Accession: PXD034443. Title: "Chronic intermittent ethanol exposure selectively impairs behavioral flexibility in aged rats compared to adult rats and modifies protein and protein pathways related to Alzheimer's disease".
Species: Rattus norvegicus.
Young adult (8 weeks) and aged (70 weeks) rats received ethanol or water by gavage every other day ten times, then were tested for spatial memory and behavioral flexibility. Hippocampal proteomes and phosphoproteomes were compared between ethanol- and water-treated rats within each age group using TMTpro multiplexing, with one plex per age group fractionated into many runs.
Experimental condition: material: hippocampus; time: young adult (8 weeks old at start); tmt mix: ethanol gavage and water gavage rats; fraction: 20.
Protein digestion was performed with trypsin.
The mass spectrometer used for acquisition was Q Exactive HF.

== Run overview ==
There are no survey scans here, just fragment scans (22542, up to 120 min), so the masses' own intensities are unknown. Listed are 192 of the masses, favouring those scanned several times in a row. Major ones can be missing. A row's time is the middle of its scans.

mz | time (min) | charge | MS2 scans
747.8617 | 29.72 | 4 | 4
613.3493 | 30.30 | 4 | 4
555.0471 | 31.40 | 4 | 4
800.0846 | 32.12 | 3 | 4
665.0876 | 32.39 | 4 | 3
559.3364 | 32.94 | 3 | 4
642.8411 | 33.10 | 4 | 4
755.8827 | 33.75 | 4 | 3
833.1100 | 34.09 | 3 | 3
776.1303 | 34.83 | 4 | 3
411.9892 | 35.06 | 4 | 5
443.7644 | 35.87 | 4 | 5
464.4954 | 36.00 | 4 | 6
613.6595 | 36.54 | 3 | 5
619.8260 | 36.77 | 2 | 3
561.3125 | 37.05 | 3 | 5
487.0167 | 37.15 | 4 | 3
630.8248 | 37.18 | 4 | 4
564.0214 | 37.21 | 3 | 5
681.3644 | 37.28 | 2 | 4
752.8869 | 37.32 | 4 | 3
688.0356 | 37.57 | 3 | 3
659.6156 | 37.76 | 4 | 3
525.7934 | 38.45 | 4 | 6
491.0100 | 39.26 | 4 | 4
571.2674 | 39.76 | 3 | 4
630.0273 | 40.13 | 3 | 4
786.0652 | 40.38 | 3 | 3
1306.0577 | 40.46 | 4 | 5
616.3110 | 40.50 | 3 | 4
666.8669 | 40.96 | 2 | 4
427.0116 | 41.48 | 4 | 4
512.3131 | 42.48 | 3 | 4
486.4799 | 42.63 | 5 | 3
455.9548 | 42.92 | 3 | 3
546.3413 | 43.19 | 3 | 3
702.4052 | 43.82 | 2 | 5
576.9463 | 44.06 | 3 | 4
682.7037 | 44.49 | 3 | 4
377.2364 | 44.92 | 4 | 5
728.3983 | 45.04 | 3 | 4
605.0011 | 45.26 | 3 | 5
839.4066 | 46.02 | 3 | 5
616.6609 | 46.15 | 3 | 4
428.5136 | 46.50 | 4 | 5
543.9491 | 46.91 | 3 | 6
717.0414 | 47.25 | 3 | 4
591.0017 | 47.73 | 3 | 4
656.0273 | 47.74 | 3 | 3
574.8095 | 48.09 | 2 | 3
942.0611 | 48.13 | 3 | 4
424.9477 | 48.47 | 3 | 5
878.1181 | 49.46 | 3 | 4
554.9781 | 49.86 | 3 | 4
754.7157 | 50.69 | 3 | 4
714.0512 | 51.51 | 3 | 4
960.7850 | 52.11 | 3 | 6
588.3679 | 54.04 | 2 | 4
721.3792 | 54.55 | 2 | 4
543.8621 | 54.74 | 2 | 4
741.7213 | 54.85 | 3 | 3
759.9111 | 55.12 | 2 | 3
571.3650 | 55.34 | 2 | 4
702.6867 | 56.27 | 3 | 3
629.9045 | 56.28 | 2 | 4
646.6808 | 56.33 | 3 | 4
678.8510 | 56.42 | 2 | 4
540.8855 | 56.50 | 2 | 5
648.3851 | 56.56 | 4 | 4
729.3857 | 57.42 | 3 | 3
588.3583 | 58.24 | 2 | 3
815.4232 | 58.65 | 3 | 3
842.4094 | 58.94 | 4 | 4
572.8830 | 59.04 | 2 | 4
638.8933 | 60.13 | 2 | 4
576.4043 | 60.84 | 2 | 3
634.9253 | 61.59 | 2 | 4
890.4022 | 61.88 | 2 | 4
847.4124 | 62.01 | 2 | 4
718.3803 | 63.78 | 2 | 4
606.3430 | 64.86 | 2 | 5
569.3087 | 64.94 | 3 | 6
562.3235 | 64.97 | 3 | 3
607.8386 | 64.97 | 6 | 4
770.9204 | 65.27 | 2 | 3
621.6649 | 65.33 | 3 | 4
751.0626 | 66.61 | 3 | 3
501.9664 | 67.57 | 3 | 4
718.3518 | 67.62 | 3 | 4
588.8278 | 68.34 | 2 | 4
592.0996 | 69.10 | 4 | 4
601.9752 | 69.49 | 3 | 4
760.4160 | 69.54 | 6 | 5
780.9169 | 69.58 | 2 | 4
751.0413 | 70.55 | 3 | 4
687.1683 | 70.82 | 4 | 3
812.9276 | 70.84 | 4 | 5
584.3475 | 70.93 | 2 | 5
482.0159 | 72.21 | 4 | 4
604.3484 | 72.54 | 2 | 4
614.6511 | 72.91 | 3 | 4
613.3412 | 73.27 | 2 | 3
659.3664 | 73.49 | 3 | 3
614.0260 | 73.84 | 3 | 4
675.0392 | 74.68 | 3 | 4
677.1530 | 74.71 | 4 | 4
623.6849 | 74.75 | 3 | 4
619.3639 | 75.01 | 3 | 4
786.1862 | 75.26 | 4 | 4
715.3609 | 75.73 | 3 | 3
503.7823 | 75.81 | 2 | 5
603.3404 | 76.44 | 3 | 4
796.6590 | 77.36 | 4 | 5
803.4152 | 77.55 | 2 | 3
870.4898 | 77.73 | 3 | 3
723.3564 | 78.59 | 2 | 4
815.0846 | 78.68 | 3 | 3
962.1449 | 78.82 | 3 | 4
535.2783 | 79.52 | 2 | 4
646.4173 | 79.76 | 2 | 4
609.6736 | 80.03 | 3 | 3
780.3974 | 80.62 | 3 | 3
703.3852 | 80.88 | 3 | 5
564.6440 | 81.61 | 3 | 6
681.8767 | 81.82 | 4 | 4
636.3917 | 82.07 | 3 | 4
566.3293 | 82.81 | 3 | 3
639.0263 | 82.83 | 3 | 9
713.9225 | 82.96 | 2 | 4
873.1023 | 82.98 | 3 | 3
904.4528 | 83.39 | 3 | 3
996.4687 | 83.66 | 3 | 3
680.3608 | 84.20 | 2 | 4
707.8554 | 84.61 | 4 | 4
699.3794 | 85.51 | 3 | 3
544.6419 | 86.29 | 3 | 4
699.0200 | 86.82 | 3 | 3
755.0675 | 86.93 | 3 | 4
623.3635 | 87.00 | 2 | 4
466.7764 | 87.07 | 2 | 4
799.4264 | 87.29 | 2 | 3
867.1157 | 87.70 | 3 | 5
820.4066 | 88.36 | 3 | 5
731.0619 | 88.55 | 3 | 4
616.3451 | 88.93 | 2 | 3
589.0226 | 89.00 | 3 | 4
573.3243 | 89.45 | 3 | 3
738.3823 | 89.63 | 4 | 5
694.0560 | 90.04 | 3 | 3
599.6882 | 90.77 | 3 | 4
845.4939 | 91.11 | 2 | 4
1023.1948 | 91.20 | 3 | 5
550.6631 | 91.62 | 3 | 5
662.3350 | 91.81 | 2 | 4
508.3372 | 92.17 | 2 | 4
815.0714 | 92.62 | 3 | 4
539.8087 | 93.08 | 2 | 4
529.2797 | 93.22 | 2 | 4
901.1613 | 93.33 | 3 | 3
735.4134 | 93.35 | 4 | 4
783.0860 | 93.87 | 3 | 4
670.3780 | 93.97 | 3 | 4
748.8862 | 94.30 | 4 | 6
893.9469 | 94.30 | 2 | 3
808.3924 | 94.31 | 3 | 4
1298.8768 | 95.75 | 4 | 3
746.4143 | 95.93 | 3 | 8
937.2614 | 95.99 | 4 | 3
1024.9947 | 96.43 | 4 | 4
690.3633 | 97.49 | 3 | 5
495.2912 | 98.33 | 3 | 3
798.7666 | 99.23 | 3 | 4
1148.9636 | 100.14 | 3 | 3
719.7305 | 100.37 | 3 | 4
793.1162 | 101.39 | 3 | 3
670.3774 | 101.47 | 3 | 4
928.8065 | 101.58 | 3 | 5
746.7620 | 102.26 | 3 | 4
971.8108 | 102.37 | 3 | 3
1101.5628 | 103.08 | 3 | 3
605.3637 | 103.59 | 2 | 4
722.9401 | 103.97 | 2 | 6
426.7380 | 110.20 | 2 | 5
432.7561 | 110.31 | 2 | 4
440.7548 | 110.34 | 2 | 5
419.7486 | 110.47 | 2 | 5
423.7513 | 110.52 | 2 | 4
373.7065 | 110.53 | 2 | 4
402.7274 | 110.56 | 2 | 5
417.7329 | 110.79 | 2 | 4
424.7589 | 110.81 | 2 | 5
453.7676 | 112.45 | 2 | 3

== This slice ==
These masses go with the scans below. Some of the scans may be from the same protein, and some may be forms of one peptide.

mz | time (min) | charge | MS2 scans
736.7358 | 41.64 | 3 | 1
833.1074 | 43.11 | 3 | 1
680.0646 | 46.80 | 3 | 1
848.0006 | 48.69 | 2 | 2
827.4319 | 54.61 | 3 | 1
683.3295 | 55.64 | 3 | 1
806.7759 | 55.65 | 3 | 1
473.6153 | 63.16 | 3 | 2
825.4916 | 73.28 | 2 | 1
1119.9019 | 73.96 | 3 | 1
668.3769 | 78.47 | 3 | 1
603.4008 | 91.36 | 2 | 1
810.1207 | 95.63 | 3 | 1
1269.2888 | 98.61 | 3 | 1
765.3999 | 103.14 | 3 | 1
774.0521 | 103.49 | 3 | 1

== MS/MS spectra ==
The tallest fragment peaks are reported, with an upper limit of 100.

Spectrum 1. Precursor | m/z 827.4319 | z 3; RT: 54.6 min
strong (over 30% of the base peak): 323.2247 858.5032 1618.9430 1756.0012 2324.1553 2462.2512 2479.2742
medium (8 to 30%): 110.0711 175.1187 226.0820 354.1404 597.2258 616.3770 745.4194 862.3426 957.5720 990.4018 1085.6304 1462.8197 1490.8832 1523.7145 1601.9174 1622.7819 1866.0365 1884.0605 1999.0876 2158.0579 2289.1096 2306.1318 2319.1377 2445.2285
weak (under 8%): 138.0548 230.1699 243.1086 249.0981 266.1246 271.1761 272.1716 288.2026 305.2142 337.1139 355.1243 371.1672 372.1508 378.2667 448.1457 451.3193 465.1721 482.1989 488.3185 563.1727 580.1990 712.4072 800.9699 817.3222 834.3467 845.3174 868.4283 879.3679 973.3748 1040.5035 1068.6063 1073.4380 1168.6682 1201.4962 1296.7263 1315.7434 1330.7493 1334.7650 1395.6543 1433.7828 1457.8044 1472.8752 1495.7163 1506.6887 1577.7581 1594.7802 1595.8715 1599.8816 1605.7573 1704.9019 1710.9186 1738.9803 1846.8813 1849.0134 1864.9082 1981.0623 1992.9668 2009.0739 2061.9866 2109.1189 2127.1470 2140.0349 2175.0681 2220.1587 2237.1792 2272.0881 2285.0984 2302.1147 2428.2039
Sequence: [+304.2071]-QN[-17.0265]QQDQHQTQVLEQSILR
Confidence: 30%
Other contenders: [+304.2071]-QNQQ[-17.0265]DQHQTQVLEQSILR (prob. 10%); [+304.2071]-QNQQDQ[-17.0265]HQTQVLEQSILR (prob. 10%); [+304.2071]-Q[-17.0265]NQQDQHQTQVLEQSILR (prob. 10%)
Positional isomers that this scan does not fully resolve.
Fragment assignments, assuming the first:
y1	175.1187
y2	288.2026
y4	488.3185
y5	616.3770
y6	745.4194
y7	858.5032
y8	957.5720
y9	1085.6304
b9	1395.6543
b10	1523.7145
b11	1622.7819
b12^2+	868.4283
b13	1864.9082
b14	1992.9668
b15^2+	1040.5035
y2-NH3	271.1761
y9-NH3	1068.6063
y10-H2O	1168.6682
y11-H2O	1296.7263
y12-H2O	1433.7828
b10-NH3	1506.6887
b11-NH3	1605.7573
b15-H2O	2061.9866
b16-H2O	2175.0681
a10	1495.7163
a11	1594.7802
int. N[-17.0265]QQ	354.1404
int. QQD	372.1508
Imm-H	110.0711
cleaved tag	305.2142

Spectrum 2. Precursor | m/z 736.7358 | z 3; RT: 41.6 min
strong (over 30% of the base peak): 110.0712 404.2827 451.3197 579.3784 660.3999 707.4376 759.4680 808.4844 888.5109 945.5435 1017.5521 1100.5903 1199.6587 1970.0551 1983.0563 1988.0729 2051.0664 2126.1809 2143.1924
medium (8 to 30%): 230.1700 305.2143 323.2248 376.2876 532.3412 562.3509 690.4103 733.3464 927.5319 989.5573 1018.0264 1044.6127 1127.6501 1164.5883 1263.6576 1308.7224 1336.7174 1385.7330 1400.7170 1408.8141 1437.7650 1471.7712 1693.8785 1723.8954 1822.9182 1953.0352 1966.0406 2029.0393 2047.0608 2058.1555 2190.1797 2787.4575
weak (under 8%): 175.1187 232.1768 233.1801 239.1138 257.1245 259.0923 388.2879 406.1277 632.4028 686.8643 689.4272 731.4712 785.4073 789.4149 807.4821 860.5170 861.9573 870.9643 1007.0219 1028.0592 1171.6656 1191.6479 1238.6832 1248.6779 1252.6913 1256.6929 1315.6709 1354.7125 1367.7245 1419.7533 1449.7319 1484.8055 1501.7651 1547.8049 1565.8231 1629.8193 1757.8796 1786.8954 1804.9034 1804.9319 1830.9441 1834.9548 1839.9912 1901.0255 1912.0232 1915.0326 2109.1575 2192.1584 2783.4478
Sequence: [+304.2071]-VQQVEEM[+15.9949]VHTQQK[+304.2071]
Confidence: 99%
Other contenders: none in contention
Fragment assignments:
y1	451.3197
y2	579.3784
y3	707.4376
y4	808.4844
y5	945.5435
y6	1044.6127
y7	1191.6479
y9	1449.7319
y12	1804.9319
b1	404.2827
b2	532.3412
b3	660.3999
b4	759.4680
b5	888.5109
b6	1017.5521
b7	1164.5883
b8	1263.6576
b9	1400.7170
b10	1501.7651
b11	1629.8193
b12	1757.8796
y2-NH3	562.3509
y3-H2O	689.4272
y3-NH3	690.4103
y5-H2O	927.5319
y7-CH4SO	1127.6501
y8-CH4SO	1256.6929
y9-CH4SO	1385.7330
y10-CH4SO	1484.8055
y12-H2O	1786.8954
b7-CH4SO	1100.5903
b8-CH4SO	1199.6587
b9-CH4SO	1336.7174
b10-CH4SO	1437.7650
b11-CH4SO	1565.8231
b12-CH4SO	1693.8785
a1	376.2876
a3	632.4028
a4	731.4712
a5	860.5170
a6	989.5573
int. HT	239.1138
int. QQ	257.1245
int. EE	259.0923
int. EEM[+15.9949]	406.1277
Imm-H	110.0712
cleaved tag	305.2143

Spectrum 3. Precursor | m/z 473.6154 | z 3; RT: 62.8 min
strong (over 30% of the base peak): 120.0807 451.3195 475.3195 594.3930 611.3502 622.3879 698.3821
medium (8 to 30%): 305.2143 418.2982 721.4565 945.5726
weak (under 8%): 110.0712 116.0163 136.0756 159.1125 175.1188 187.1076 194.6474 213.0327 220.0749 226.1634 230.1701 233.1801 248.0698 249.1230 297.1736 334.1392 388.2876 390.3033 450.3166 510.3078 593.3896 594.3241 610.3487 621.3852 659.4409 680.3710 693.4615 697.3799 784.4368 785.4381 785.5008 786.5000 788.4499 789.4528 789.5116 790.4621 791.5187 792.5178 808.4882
Sequence: [+304.2071]-LGFVSC[+57.0215]K[+304.2071]
Confidence: 99%
Other contenders: none in contention
Fragment assignments:
y1	451.3195
y1^2+	226.1634
y2	611.3502
y3	698.3821
b1	418.2982
b2	475.3195
b3	622.3879
b4	721.4565
b5	808.4882
y2-NH3	594.3241
y3-H2O	680.3710
a1	390.3033
a3	594.3930
a4	693.4615
int. VS-CO	159.1125
int. VS	187.1076
int. SC[+57.0215]-CO	220.0749
int. SC[+57.0215]	248.0698
Imm-F	120.0807
cleaved tag	305.2143

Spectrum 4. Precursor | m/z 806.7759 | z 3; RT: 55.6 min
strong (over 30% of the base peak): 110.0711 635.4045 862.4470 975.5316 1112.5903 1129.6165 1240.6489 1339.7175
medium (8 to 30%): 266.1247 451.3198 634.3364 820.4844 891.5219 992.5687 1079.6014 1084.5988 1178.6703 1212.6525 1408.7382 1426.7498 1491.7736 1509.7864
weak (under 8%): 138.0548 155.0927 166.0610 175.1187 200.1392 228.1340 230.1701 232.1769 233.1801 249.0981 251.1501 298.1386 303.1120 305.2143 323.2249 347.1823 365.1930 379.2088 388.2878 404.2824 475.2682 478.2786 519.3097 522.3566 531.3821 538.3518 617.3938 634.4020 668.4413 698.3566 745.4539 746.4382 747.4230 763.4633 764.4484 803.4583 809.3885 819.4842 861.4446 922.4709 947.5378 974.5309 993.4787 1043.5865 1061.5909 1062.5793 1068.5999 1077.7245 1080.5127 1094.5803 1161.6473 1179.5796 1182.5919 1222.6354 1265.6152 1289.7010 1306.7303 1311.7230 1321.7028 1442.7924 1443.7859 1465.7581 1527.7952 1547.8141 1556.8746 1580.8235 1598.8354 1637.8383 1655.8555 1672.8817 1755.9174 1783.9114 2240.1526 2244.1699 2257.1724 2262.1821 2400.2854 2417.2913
Sequence: [+304.2071]-VDDLDIHQVSTAGQPSK[+304.2071]
Confidence: 99%
Other contenders: none in contention
Fragment assignments:
y1	451.3198
y2	538.3518
y3	635.4045
y4	763.4633
y5	820.4844
y6	891.5219
y7	992.5687
y8	1079.6014
y9	1178.6703
y10	1306.7303
y11	1443.7859
y12	1556.8746
b1	404.2824
b2	519.3097
b3	634.3364
b4	747.4230
b5	862.4470
b6	975.5316
b7	1112.5903
b8	1240.6489
b9	1339.7175
b10	1426.7498
b11	1527.7952
b12	1598.8354
b13	1655.8555
b14	1783.9114
y3-H2O	617.3938
y4-H2O	745.4539
y4-NH3	746.4382
y5-NH3	803.4583
y8-H2O	1061.5909
y8-NH3	1062.5793
y9-NH3	1161.6473
y10-NH3	1289.7010
b7-H2O	1094.5803
b8-H2O	1222.6354
b9-H2O	1321.7028
b10-H2O	1408.7382
b11-H2O	1509.7864
b12-H2O	1580.8235
b13-H2O	1637.8383
a6	947.5378
a7	1084.5988
a8	1212.6525
a9	1311.7230
a14	1755.9174
int. QV-CO	200.1392
int. QV	228.1340
int. IH	251.1501
int. HQ	266.1247
int. HQV	365.1930
int. IHQ	379.2088
int. IHQV	478.2786
Imm-H	110.0711
cleaved tag	305.2143

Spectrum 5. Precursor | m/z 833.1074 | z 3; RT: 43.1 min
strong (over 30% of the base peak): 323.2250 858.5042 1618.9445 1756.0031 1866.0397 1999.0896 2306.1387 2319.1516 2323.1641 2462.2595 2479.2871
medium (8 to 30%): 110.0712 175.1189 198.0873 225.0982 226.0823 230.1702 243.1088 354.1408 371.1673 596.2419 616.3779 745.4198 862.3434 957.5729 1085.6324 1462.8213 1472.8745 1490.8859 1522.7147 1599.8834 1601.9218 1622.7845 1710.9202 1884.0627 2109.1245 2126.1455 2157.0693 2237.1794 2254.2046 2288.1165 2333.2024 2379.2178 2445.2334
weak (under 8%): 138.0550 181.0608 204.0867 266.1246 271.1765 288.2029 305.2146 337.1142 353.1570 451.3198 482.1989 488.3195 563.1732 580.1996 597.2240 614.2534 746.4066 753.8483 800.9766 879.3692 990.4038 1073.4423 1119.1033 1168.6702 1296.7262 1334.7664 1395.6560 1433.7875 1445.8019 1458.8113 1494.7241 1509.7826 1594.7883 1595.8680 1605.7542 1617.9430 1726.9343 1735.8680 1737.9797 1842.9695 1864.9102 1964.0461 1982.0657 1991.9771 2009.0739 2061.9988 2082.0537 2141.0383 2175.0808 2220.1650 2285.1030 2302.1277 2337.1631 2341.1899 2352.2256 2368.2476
Sequence: [+304.2071]-QNQQDQHQTQVLEQSILR
Confidence: 90%
Other contenders: none in contention
Fragment assignments:
y1	175.1189
y2	288.2029
y4	488.3195
y5	616.3779
y6	745.4198
y7	858.5042
y8	957.5729
y9	1085.6324
y2-NH3	271.1765
y10-H2O	1168.6702
y11-H2O	1296.7262
y12-H2O	1433.7875
b9-NH3	1395.6560
b11-NH3	1622.7845
b12-NH3	1735.8680
b13-NH3	1864.9102
b14-H2O	1991.9771
int. NQQ	371.1673
Imm-H	110.0712
cleaved tag	305.2146

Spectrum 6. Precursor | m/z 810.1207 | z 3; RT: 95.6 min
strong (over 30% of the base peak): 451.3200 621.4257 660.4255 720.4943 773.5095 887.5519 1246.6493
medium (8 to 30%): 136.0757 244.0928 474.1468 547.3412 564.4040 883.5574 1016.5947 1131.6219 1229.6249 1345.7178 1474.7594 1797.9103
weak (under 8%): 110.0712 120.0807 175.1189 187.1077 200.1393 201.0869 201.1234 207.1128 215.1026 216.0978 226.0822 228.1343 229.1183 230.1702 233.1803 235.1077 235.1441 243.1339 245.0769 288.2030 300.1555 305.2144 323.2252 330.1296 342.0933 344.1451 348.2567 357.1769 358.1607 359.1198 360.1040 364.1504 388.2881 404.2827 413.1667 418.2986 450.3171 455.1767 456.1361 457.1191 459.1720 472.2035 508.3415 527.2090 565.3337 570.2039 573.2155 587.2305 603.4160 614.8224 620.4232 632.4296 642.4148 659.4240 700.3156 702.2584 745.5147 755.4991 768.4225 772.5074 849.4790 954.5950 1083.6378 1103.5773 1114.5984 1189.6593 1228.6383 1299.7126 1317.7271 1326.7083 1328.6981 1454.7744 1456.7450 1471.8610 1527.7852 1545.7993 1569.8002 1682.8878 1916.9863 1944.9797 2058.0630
Sequence: [+304.2071]-LEIINEDDVEAYVGLK[+304.2071]
Confidence: 99%
Other contenders: none in contention
Fragment assignments:
y1	451.3200
y2	564.4040
y3	621.4257
y4	720.4943
y5	883.5574
y6	954.5950
y7	1083.6378
b1	418.2986
b2	547.3412
b3	660.4255
b4	773.5095
b5	887.5519
b6	1016.5947
b7	1131.6219
b8	1246.6493
b9	1345.7178
b10	1474.7594
b11	1545.7993
y3-H2O	603.4160
b3-H2O	642.4148
b4-H2O	755.4991
b7-NH3	1114.5984
b8-H2O	1228.6383
b8-NH3	1229.6249
b9-NH3	1328.6981
b10-H2O	1456.7450
b11-H2O	1527.7852
a3	632.4296
a4	745.5147
a9	1317.7271
int. DV-CO	187.1077
int. IN-CO	200.1393
int. EA	201.0869
int. VE-CO	201.1234
int. AY-CO	207.1128
int. DV	215.1026
int. NE-CO	216.0978
int. NE-H2O	226.0822
int. IN	228.1343
int. VE	229.1183
int. AY	235.1077
int. EI	243.1339
int. NE	244.0928
int. ED	245.0769
int. VEA	300.1555
int. DDV	330.1296
int. EDD-H2O	342.0933
int. DVE	344.1451
int. INE	357.1769
int. NED	359.1198
int. EDD	360.1040
int. EAY	364.1504
int. EDDV	459.1720
int. INED	472.2035
int. NEDD	474.1468
Imm-Y	136.0757
cleaved tag	305.2144

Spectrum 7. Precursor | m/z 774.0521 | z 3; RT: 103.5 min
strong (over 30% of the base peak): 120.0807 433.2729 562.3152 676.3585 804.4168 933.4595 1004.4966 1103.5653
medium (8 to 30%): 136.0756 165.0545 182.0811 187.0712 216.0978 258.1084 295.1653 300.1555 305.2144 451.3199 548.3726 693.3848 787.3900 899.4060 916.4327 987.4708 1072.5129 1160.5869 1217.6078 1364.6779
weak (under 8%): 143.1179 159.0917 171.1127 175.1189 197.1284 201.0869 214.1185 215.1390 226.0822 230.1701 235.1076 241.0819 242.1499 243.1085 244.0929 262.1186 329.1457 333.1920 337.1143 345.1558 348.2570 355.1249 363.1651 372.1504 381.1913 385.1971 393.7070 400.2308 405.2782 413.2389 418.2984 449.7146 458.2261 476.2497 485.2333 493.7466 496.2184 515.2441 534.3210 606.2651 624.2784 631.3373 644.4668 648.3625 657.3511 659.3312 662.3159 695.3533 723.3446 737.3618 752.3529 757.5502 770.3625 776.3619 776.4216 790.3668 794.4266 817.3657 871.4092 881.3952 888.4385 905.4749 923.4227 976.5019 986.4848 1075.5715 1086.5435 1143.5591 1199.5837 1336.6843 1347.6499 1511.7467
Sequence: [+304.2071]-QENQEAVGGFFSQIGELY
Confidence: 99%
Other contenders: none in contention
Fragment assignments:
y1	182.0811
y2	295.1653
b1	433.2729
b2	562.3152
b3	676.3585
b4	804.4168
b5	933.4595
b6	1004.4966
b7	1103.5653
b8	1160.5869
b9	1217.6078
b10	1364.6779
b11	1511.7467
b3-NH3	659.3312
b4-NH3	787.3900
b5-NH3	916.4327
b6-H2O	986.4848
b6-NH3	987.4708
b7-NH3	1086.5435
b8-NH3	1143.5591
b10-NH3	1347.6499
a1	405.2782
a2	534.3210
a3	648.3625
a4	776.4216
a6	976.5019
a7	1075.5715
a10	1336.6843
int. AV-CO	143.1179
int. AV	171.1127
int. GE	187.0712
int. EA	201.0869
int. VGG	214.1185
int. SQ	216.0978
int. EN-H2O	226.0822
int. FS	235.1076
int. QI	242.1499
int. NQ	243.1085
int. EN	244.0929
int. QE	258.1084
int. GGF	262.1186
int. EAV	300.1555
int. QEA	329.1457
int. FSQ-H2O	345.1558
int. FSQ	363.1651
int. ENQ	372.1504
int. IGEL	413.2389
int. FSQI	476.2497
Imm-F	120.0807
Imm-Y	136.0756
cleaved tag	305.2144

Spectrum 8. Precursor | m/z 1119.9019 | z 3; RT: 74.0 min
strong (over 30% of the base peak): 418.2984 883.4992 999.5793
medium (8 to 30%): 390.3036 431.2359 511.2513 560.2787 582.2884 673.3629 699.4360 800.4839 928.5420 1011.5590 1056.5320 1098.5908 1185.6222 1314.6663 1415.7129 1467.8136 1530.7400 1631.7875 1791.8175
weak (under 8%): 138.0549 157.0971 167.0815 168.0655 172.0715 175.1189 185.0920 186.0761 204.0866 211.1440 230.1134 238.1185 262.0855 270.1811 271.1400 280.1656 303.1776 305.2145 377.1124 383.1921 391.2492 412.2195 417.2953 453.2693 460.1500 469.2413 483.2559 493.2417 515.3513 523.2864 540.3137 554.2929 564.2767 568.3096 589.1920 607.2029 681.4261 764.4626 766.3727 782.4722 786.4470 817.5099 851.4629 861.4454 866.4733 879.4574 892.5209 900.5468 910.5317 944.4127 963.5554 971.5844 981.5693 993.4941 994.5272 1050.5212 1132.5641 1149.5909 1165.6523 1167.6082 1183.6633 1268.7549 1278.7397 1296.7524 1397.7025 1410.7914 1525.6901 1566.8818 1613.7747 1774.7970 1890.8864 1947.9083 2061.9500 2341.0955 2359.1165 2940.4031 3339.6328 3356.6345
Sequence: [+304.2071]-LPPSTQAPSINGVC[+57.0215]TDTESSQPLLEQQR
Confidence: 99%
Other contenders: none in contention
Fragment assignments:
y1	175.1189
y2	303.1776
y3	431.2359
y4	560.2787
y5	673.3629
y6	786.4470
y7	883.4992
y8	1011.5590
y9	1098.5908
y10	1185.6222
y11	1314.6663
y12	1415.7129
y13	1530.7400
y14	1631.7875
y15	1791.8175
y16	1890.8864
y17	1947.9083
y18	2061.9500
y21	2359.1165
y27	2940.4031
b1	418.2984
b2	515.3513
b4	699.4360
b5	800.4839
b6	928.5420
b7	999.5793
b9	1183.6633
b10	1296.7524
b11	1410.7914
b12	1467.8136
b13	1566.8818
y7-NH3	866.4733
y8-NH3	994.5272
y10-H2O	1167.6082
y12-H2O	1397.7025
y14-H2O	1613.7747
y15-NH3	1774.7970
y21-H2O	2341.0955
b4-H2O	681.4261
b5-H2O	782.4722
b6-H2O	910.5317
b7-H2O	981.5693
b9-H2O	1165.6523
b10-H2O	1278.7397
a1	390.3036
a6	900.5468
a7	971.5844
a10	1268.7549
int. GV	157.0971
int. PS-H2O	167.0815
int. NG	172.0715
int. PS	185.0920
int. PL	211.1440
int. TQ	230.1134
int. C[+57.0215]T	262.0855
int. NGV	271.1400
int. C[+57.0215]TD	377.1124
int. PPST	383.1921
int. PSIN	412.2195
int. PLLE	453.2693
int. PSING	469.2413
int. PPSTQ	511.2513
int. PSINGV	568.3096
int. PPSTQA	582.2884
cleaved tag	305.2145

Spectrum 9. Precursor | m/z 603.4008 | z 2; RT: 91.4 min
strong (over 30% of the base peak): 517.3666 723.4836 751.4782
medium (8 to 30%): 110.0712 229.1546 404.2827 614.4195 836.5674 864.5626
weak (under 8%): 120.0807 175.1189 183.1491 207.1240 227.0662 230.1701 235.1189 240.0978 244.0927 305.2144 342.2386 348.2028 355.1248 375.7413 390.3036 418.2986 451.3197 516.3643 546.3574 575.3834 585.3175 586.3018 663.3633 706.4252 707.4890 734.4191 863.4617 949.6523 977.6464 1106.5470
Sequence: [+304.2071]-VLPHLIPL
Confidence: 98%
Other contenders: none in contention
Fragment assignments:
y2	229.1546
y3	342.2386
b1	404.2827
b2	517.3666
b3	614.4195
b4	751.4782
b5	864.5626
b6	977.6464
a4	723.4836
a5	836.5674
a6	949.6523
int. PH-CO	207.1240
int. PH	235.1189
int. LPH	348.2028
Imm-H	110.0712
cleaved tag	305.2144

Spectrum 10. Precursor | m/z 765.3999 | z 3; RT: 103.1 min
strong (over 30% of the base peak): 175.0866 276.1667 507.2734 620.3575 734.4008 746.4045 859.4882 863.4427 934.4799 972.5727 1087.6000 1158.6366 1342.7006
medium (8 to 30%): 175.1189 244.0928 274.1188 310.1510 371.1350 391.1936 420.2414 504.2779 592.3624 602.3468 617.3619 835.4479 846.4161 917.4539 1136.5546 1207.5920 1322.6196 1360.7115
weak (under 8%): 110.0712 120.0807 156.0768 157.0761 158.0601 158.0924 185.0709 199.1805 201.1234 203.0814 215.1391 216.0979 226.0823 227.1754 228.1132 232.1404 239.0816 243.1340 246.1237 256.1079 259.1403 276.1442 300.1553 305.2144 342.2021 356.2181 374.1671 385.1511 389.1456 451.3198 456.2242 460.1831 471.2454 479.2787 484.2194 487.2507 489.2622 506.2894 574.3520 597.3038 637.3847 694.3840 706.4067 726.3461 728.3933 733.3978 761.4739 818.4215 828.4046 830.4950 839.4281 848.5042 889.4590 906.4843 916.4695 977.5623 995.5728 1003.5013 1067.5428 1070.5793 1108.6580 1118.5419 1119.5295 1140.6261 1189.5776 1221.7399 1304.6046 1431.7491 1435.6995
Sequence: [+304.2071]-DSLNEAW[+15.9949]ADLLELLDTR
Confidence: 90%
Other contenders: none in contention
Fragment assignments:
y1	175.1189
y2	276.1667
y3	391.1936
y4	504.2779
y5	617.3619
y6	746.4045
y7	859.4882
y8	972.5727
y9	1087.6000
y10	1158.6366
y11	1360.7115
y12	1431.7491
b1	420.2414
b2	507.2734
b3	620.3575
b4	734.4008
b5	863.4427
b6	934.4799
b7	1136.5546
b8	1207.5920
b9	1322.6196
b10	1435.6995
y1-NH3	158.0924
y2-NH3	259.1403
y3-NH3	374.1671
y4-NH3	487.2507
y6-H2O	728.3933
y9-NH3	1070.5793
y10-H2O	1140.6261
y11-H2O	1342.7006
b2-H2O	489.2622
b3-H2O	602.3468
b5-NH3	846.4161
b6-H2O	916.4695
b6-NH3	917.4539
b7-H2O	1118.5419
b7-NH3	1119.5295
b8-H2O	1189.5776
b9-H2O	1304.6046
a2	479.2787
a3	592.3624
a4	706.4067
a5	835.4479
a6	906.4843
int. LL-CO	199.1805
int. SL	201.1234
int. LE-CO	215.1391
int. NE-CO	216.0979
int. NE-H2O	226.0823
int. LL	227.1754
int. LE	243.1340
int. NE	244.0928
int. AW[+15.9949]-CO	246.1237
int. AW[+15.9949]	274.1188
int. ADL	300.1553
int. DLL	342.2021
int. LLE	356.2181
int. W[+15.9949]AD	389.1456
int. AW[+15.9949]AD	460.1831
int. DLLE	471.2454
cleaved tag	305.2144

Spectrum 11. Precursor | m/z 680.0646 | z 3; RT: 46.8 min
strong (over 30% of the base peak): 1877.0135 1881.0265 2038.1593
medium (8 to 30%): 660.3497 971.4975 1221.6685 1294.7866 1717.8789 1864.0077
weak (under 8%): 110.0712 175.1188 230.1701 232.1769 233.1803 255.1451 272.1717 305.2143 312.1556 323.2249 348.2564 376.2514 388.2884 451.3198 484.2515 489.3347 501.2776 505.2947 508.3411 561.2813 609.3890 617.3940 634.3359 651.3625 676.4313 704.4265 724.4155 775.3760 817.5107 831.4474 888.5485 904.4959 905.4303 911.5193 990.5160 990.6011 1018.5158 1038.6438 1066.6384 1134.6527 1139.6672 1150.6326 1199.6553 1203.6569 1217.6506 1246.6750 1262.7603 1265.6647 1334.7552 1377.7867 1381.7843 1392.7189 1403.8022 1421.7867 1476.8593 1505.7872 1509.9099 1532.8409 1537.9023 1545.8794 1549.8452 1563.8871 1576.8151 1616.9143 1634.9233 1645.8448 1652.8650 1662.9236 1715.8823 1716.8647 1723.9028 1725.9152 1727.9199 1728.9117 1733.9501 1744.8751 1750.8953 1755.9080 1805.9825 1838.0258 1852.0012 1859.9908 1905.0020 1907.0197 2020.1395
Sequence: [+304.2071]-ALQSLAC[+57.0215]GK[+304.2071]PTQR
Confidence: 90%
Other contenders: none in contention
Fragment assignments:
y1	175.1188
y4	501.2776
y6	990.6011
y7	1150.6326
y8	1221.6685
y9	1334.7552
y10	1421.7867
y11	1549.8452
y12	1662.9236
b1	376.2514
b2	489.3347
b3	617.3940
b4	704.4265
b5	817.5107
b6	888.5485
b9	1537.9023
y4-NH3	484.2515
y8-H2O	1203.6569
a1	348.2564
a4	676.4313
a9	1509.9099
prec	2038.1593
cleaved tag	305.2143

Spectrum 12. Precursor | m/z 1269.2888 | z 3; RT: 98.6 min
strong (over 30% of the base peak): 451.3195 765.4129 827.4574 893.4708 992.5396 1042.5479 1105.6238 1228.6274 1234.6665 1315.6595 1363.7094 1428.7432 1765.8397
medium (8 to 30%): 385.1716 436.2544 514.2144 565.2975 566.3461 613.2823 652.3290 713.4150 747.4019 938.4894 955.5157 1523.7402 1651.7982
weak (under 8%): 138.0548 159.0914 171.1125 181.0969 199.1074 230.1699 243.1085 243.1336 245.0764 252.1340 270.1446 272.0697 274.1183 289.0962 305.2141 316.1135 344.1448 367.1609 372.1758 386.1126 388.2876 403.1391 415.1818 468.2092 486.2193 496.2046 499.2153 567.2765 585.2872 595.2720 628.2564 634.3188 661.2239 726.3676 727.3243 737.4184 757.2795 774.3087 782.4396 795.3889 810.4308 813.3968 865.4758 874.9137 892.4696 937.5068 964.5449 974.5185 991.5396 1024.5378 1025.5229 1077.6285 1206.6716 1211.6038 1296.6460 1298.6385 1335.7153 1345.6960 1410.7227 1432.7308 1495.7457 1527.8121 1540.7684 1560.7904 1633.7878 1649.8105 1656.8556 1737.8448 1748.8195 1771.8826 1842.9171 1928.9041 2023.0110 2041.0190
Sequence: [+304.2071]-MESIQVLEEC[+57.0215]QNPTADEVLSWSQNFDK[+304.2071]
Confidence: 99%
Other contenders: none in contention
Fragment assignments:
y1	451.3195
y2	566.3461
y3	713.4150
y4	827.4574
y5	955.5157
y6	1042.5479
y7	1228.6274
y8	1315.6595
y9	1428.7432
y10	1527.8121
y11	1656.8556
y12	1771.8826
y13	1842.9171
y15	2041.0190
b1	436.2544
b2	565.2975
b3	652.3290
b4	765.4129
b5	893.4708
b6	992.5396
b7	1105.6238
b8	1234.6665
b9	1363.7094
b10	1523.7402
b11	1651.7982
b12	1765.8397
y4-NH3	810.4308
y5-H2O	937.5068
y5-NH3	938.4894
y6-H2O	1024.5378
y6-NH3	1025.5229
y7-NH3	1211.6038
y8-NH3	1298.6385
y9-H2O	1410.7227
y15-H2O	2023.0110
b3-H2O	634.3188
b4-H2O	747.4019
b9-H2O	1345.6960
b11-H2O	1633.7878
b12-NH3	1748.8195
a4	737.4184
a5	865.4758
a6	964.5449
a7	1077.6285
a8	1206.6716
a9	1335.7153
a10	1495.7457
a12	1737.8448
int. PT-CO	171.1125
int. PT-H2O	181.0969
int. PT	199.1074
int. QN	243.1085
int. LE	243.1336
int. DE	245.0764
int. PTA-H2O	252.1340
int. PTA	270.1446
int. SW	274.1183
int. C[+57.0215]Q	289.0962
int. ADE	316.1135
int. DEV	344.1448
int. LEE	372.1758
int. PTAD	385.1716
int. C[+57.0215]QN	403.1391
int. ADEV	415.1818
int. PTADE	514.2144
int. PTADEV	613.2823
Imm-W	159.0914
cleaved tag	305.2141

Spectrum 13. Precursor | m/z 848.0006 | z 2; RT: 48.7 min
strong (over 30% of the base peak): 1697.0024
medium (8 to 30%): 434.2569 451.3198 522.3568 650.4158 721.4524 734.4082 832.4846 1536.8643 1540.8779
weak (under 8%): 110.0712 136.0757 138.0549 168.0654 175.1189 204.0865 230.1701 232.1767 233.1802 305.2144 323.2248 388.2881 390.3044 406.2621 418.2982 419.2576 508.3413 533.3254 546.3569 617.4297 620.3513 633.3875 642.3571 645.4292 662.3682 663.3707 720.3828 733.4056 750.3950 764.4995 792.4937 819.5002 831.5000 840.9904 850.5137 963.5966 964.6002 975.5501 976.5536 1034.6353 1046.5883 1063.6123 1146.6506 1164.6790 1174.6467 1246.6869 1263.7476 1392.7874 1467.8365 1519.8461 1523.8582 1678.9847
Sequence: [+304.2071]-EVEAIQAQAK[+304.2071]
Confidence: 99%
Other contenders: none in contention
Fragment assignments:
y1	451.3198
y2	522.3568
y3	650.4158
y4	721.4524
b1	434.2569
b2	533.3254
b3	662.3682
b4	733.4056
y3-NH3	633.3875
y5-NH3	832.4846
a1	406.2621
cleaved tag	305.2144

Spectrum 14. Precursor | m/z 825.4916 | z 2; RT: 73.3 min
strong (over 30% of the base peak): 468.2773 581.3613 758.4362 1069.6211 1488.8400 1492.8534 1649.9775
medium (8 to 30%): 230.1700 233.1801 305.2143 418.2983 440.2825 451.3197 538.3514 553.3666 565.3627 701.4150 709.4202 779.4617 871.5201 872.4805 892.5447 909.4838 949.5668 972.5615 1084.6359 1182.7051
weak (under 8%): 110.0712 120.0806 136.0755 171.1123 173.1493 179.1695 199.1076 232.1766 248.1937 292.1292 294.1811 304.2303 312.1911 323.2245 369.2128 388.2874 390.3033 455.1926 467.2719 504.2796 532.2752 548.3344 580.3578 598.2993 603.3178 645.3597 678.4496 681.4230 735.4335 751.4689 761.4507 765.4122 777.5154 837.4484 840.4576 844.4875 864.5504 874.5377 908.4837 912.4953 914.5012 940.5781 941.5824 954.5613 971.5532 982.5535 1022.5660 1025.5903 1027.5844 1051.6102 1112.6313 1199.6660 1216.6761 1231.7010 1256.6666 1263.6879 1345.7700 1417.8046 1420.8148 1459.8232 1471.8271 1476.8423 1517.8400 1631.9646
Sequence: [+304.2071]-YLPTLGYSK[+304.2071]
Confidence: 99%
Other contenders: none in contention
Fragment assignments:
y1	451.3197
y2	538.3514
y3	701.4150
y4	758.4362
y5	871.5201
y6	972.5615
y7	1069.6211
y8	1182.7051
b1	468.2773
b2	581.3613
b4	779.4617
b5	892.5447
b6	949.5668
b7	1112.6313
b8	1199.6660
y6-H2O	954.5613
y7-H2O	1051.6102
b4-H2O	761.4507
b5-H2O	874.5377
a1	440.2825
a2	553.3666
a4	751.4689
a5	864.5504
a7	1084.6359
prec	1649.9775
int. LG	171.1123
int. PT	199.1076
int. LPT-H2O	294.1811
int. LPT	312.1911
int. PTLG	369.2128
int. PTLGY	532.2752
Imm-Y	136.0755
cleaved tag	305.2143

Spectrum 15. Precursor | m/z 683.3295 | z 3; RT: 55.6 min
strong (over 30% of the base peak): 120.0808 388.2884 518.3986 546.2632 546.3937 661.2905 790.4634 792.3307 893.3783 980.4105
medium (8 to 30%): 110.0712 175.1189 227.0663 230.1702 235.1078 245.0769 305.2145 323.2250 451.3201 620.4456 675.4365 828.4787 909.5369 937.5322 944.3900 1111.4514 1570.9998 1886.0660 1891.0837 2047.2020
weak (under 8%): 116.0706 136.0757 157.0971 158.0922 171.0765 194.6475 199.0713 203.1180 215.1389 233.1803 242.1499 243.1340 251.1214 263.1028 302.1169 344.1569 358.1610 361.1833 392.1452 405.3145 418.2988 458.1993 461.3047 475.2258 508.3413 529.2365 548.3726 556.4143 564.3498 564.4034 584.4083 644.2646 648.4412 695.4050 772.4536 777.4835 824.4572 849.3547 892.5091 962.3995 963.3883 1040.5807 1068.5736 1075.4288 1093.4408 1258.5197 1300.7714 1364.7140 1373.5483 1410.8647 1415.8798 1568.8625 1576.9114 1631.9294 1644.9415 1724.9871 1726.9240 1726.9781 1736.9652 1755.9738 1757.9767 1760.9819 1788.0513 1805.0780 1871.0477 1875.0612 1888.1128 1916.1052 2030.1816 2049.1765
Sequence: K[+304.2071]LEDFMSTMDANGER
Confidence: 95%
Other contenders: none in contention
Fragment assignments:
y1	175.1189
y3	361.1833
y4	475.2258
y5	546.2632
y6	661.2905
y7	792.3307
y8	893.3783
y9	980.4105
y10	1111.4514
y11	1258.5197
y12	1373.5483
b2	546.3937
b3	675.4365
b4	790.4634
b5	937.5322
b6	1068.5736
y1-NH3	158.0922
y3-NH3	344.1569
y4-NH3	458.1993
y5-NH3	529.2365
y6-NH3	644.2646
y9-H2O	962.3995
y9-NH3	963.3883
y10-H2O	1093.4408
b4-H2O	772.4536
a1	405.3145
a2	518.3986
a5	909.5369
a6	1040.5807
int. LE-CO	215.1389
int. ED-H2O	227.0663
int. DF-CO	235.1078
int. LE	243.1340
int. ED	245.0769
int. DF	263.1028
int. LED	358.1610
int. EDF	392.1452
Imm-F	120.0808
cleaved tag	305.2145

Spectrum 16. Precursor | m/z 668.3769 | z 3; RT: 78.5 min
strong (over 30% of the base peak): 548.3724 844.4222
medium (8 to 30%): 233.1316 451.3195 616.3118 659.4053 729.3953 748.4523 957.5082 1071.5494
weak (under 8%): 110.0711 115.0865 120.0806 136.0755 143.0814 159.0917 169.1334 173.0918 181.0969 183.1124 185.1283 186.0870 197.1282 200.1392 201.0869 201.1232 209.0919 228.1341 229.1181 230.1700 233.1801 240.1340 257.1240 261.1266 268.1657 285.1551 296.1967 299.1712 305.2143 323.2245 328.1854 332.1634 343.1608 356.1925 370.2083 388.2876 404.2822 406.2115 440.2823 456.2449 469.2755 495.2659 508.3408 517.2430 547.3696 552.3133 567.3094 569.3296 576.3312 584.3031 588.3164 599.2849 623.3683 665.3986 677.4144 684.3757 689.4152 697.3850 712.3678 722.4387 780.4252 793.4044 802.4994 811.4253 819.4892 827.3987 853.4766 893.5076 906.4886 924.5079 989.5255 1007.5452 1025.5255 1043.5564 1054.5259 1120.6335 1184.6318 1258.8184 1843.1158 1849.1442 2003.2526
Sequence: M[+15.9949]IAGQVLDINLAAEPK[+304.2071]
Confidence: 99%
Other contenders: none in contention
Fragment assignments:
y1	451.3195
y2	548.3724
y3	677.4144
y4	748.4523
y5	819.4892
b2	261.1266
b3	332.1634
b5	517.2430
b6	616.3118
b7	729.3953
b8	844.4222
b9	957.5082
b10	1071.5494
b11	1184.6318
y3-H2O	659.4053
b2-CH4SO	197.1282
b3-CH4SO	268.1657
b6-CH4SO	552.3133
b6-NH3	599.2849
b7-CH4SO	665.3986
b7-NH3	712.3678
b8-CH4SO	780.4252
b8-NH3	827.3987
b9-CH4SO	893.5076
b10-CH4SO	1007.5452
b10-NH3	1054.5259
b11-CH4SO	1120.6335
a2	233.1316
a6	588.3164
a10	1043.5564
int. AA-CO	115.0865
int. AA	143.0814
int. AE-CO	173.0918
int. IA	185.1283
int. GQ	186.0870
int. QV-CO	200.1392
int. AE	201.0869
int. LD-CO	201.1232
int. QV	228.1341
int. LD	229.1181
int. AGQ	257.1240
int. GQV	285.1551
int. NLA	299.1712
int. VLD	328.1854
int. DIN	343.1608
int. AGQV	356.1925
int. IAGQ	370.2083
int. QVLD	456.2449
cleaved tag	305.2143

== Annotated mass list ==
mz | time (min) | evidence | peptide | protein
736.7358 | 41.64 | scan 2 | [+304.2071]-VQQVEEM[+15.9949]VHTQQK[+304.2071] | Palmd
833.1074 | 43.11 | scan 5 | [+304.2071]-QNQQDQHQTQVLEQSILR | Palmd
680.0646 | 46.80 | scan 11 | [+304.2071]-ALQSLAC[+57.0215]GK[+304.2071]PTQR | Cul3
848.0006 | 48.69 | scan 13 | [+304.2071]-EVEAIQAQAK[+304.2071] | Sptbn2
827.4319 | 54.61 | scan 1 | [+304.2071]-QN[-17.0265]QQDQHQTQVLEQSILR (only a guess) | Palmd, if the peptide is right
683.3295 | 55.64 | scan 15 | K[+304.2071]LEDFMSTMDANGER | Sptbn2
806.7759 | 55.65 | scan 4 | [+304.2071]-VDDLDIHQVSTAGQPSK[+304.2071] | Bltp3a
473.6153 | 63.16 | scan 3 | [+304.2071]-LGFVSC[+57.0215]K[+304.2071] | Yars1
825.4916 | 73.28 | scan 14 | [+304.2071]-YLPTLGYSK[+304.2071] | Yars1
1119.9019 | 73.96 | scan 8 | [+304.2071]-LPPSTQAPSINGVC[+57.0215]TDTESSQPLLEQQR | Sptbn2
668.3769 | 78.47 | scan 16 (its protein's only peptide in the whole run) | M[+15.9949]IAGQVLDINLAAEPK[+304.2071] | Hnrnpc (rests on one peptide)
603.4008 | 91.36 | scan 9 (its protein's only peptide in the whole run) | [+304.2071]-VLPHLIPL | Scyl2 (rests on one peptide)
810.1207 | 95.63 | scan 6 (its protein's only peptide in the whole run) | [+304.2071]-LEIINEDDVEAYVGLK[+304.2071] | Ntrk2 (rests on one peptide)
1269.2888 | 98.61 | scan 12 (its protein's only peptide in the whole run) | [+304.2071]-MESIQVLEEC[+57.0215]QNPTADEVLSWSQNFDK[+304.2071] | Rgs17 (rests on one peptide)
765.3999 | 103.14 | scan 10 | [+304.2071]-DSLNEAW[+15.9949]ADLLELLDTR | Sptbn2
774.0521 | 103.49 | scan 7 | [+304.2071]-QENQEAVGGFFSQIGELY | Nipsnap1

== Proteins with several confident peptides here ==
- Scans 2 and 5: 2 peptides of Palmdelphin (Palmd, Q4KM62). These scans cover residues 67-84 and 334-346 of its 551 residues. Scan 1 may belong here too.
- Scans 3 and 14: 2 peptides of Tyrosine--tRNA ligase, cytoplasmic (Yars1, Q4KM49). These scans cover residues 198-206 and 514-520 of its 528 residues.
- Scans 8, 10, 13 and 15: 4 peptides of Spectrin beta chain, non-erythrocytic 2 (Sptbn2, Q9QWN8). These scans cover residues 1213-1227, 1438-1447, 1777-1793 and 2130-2157 of its 2388 residues.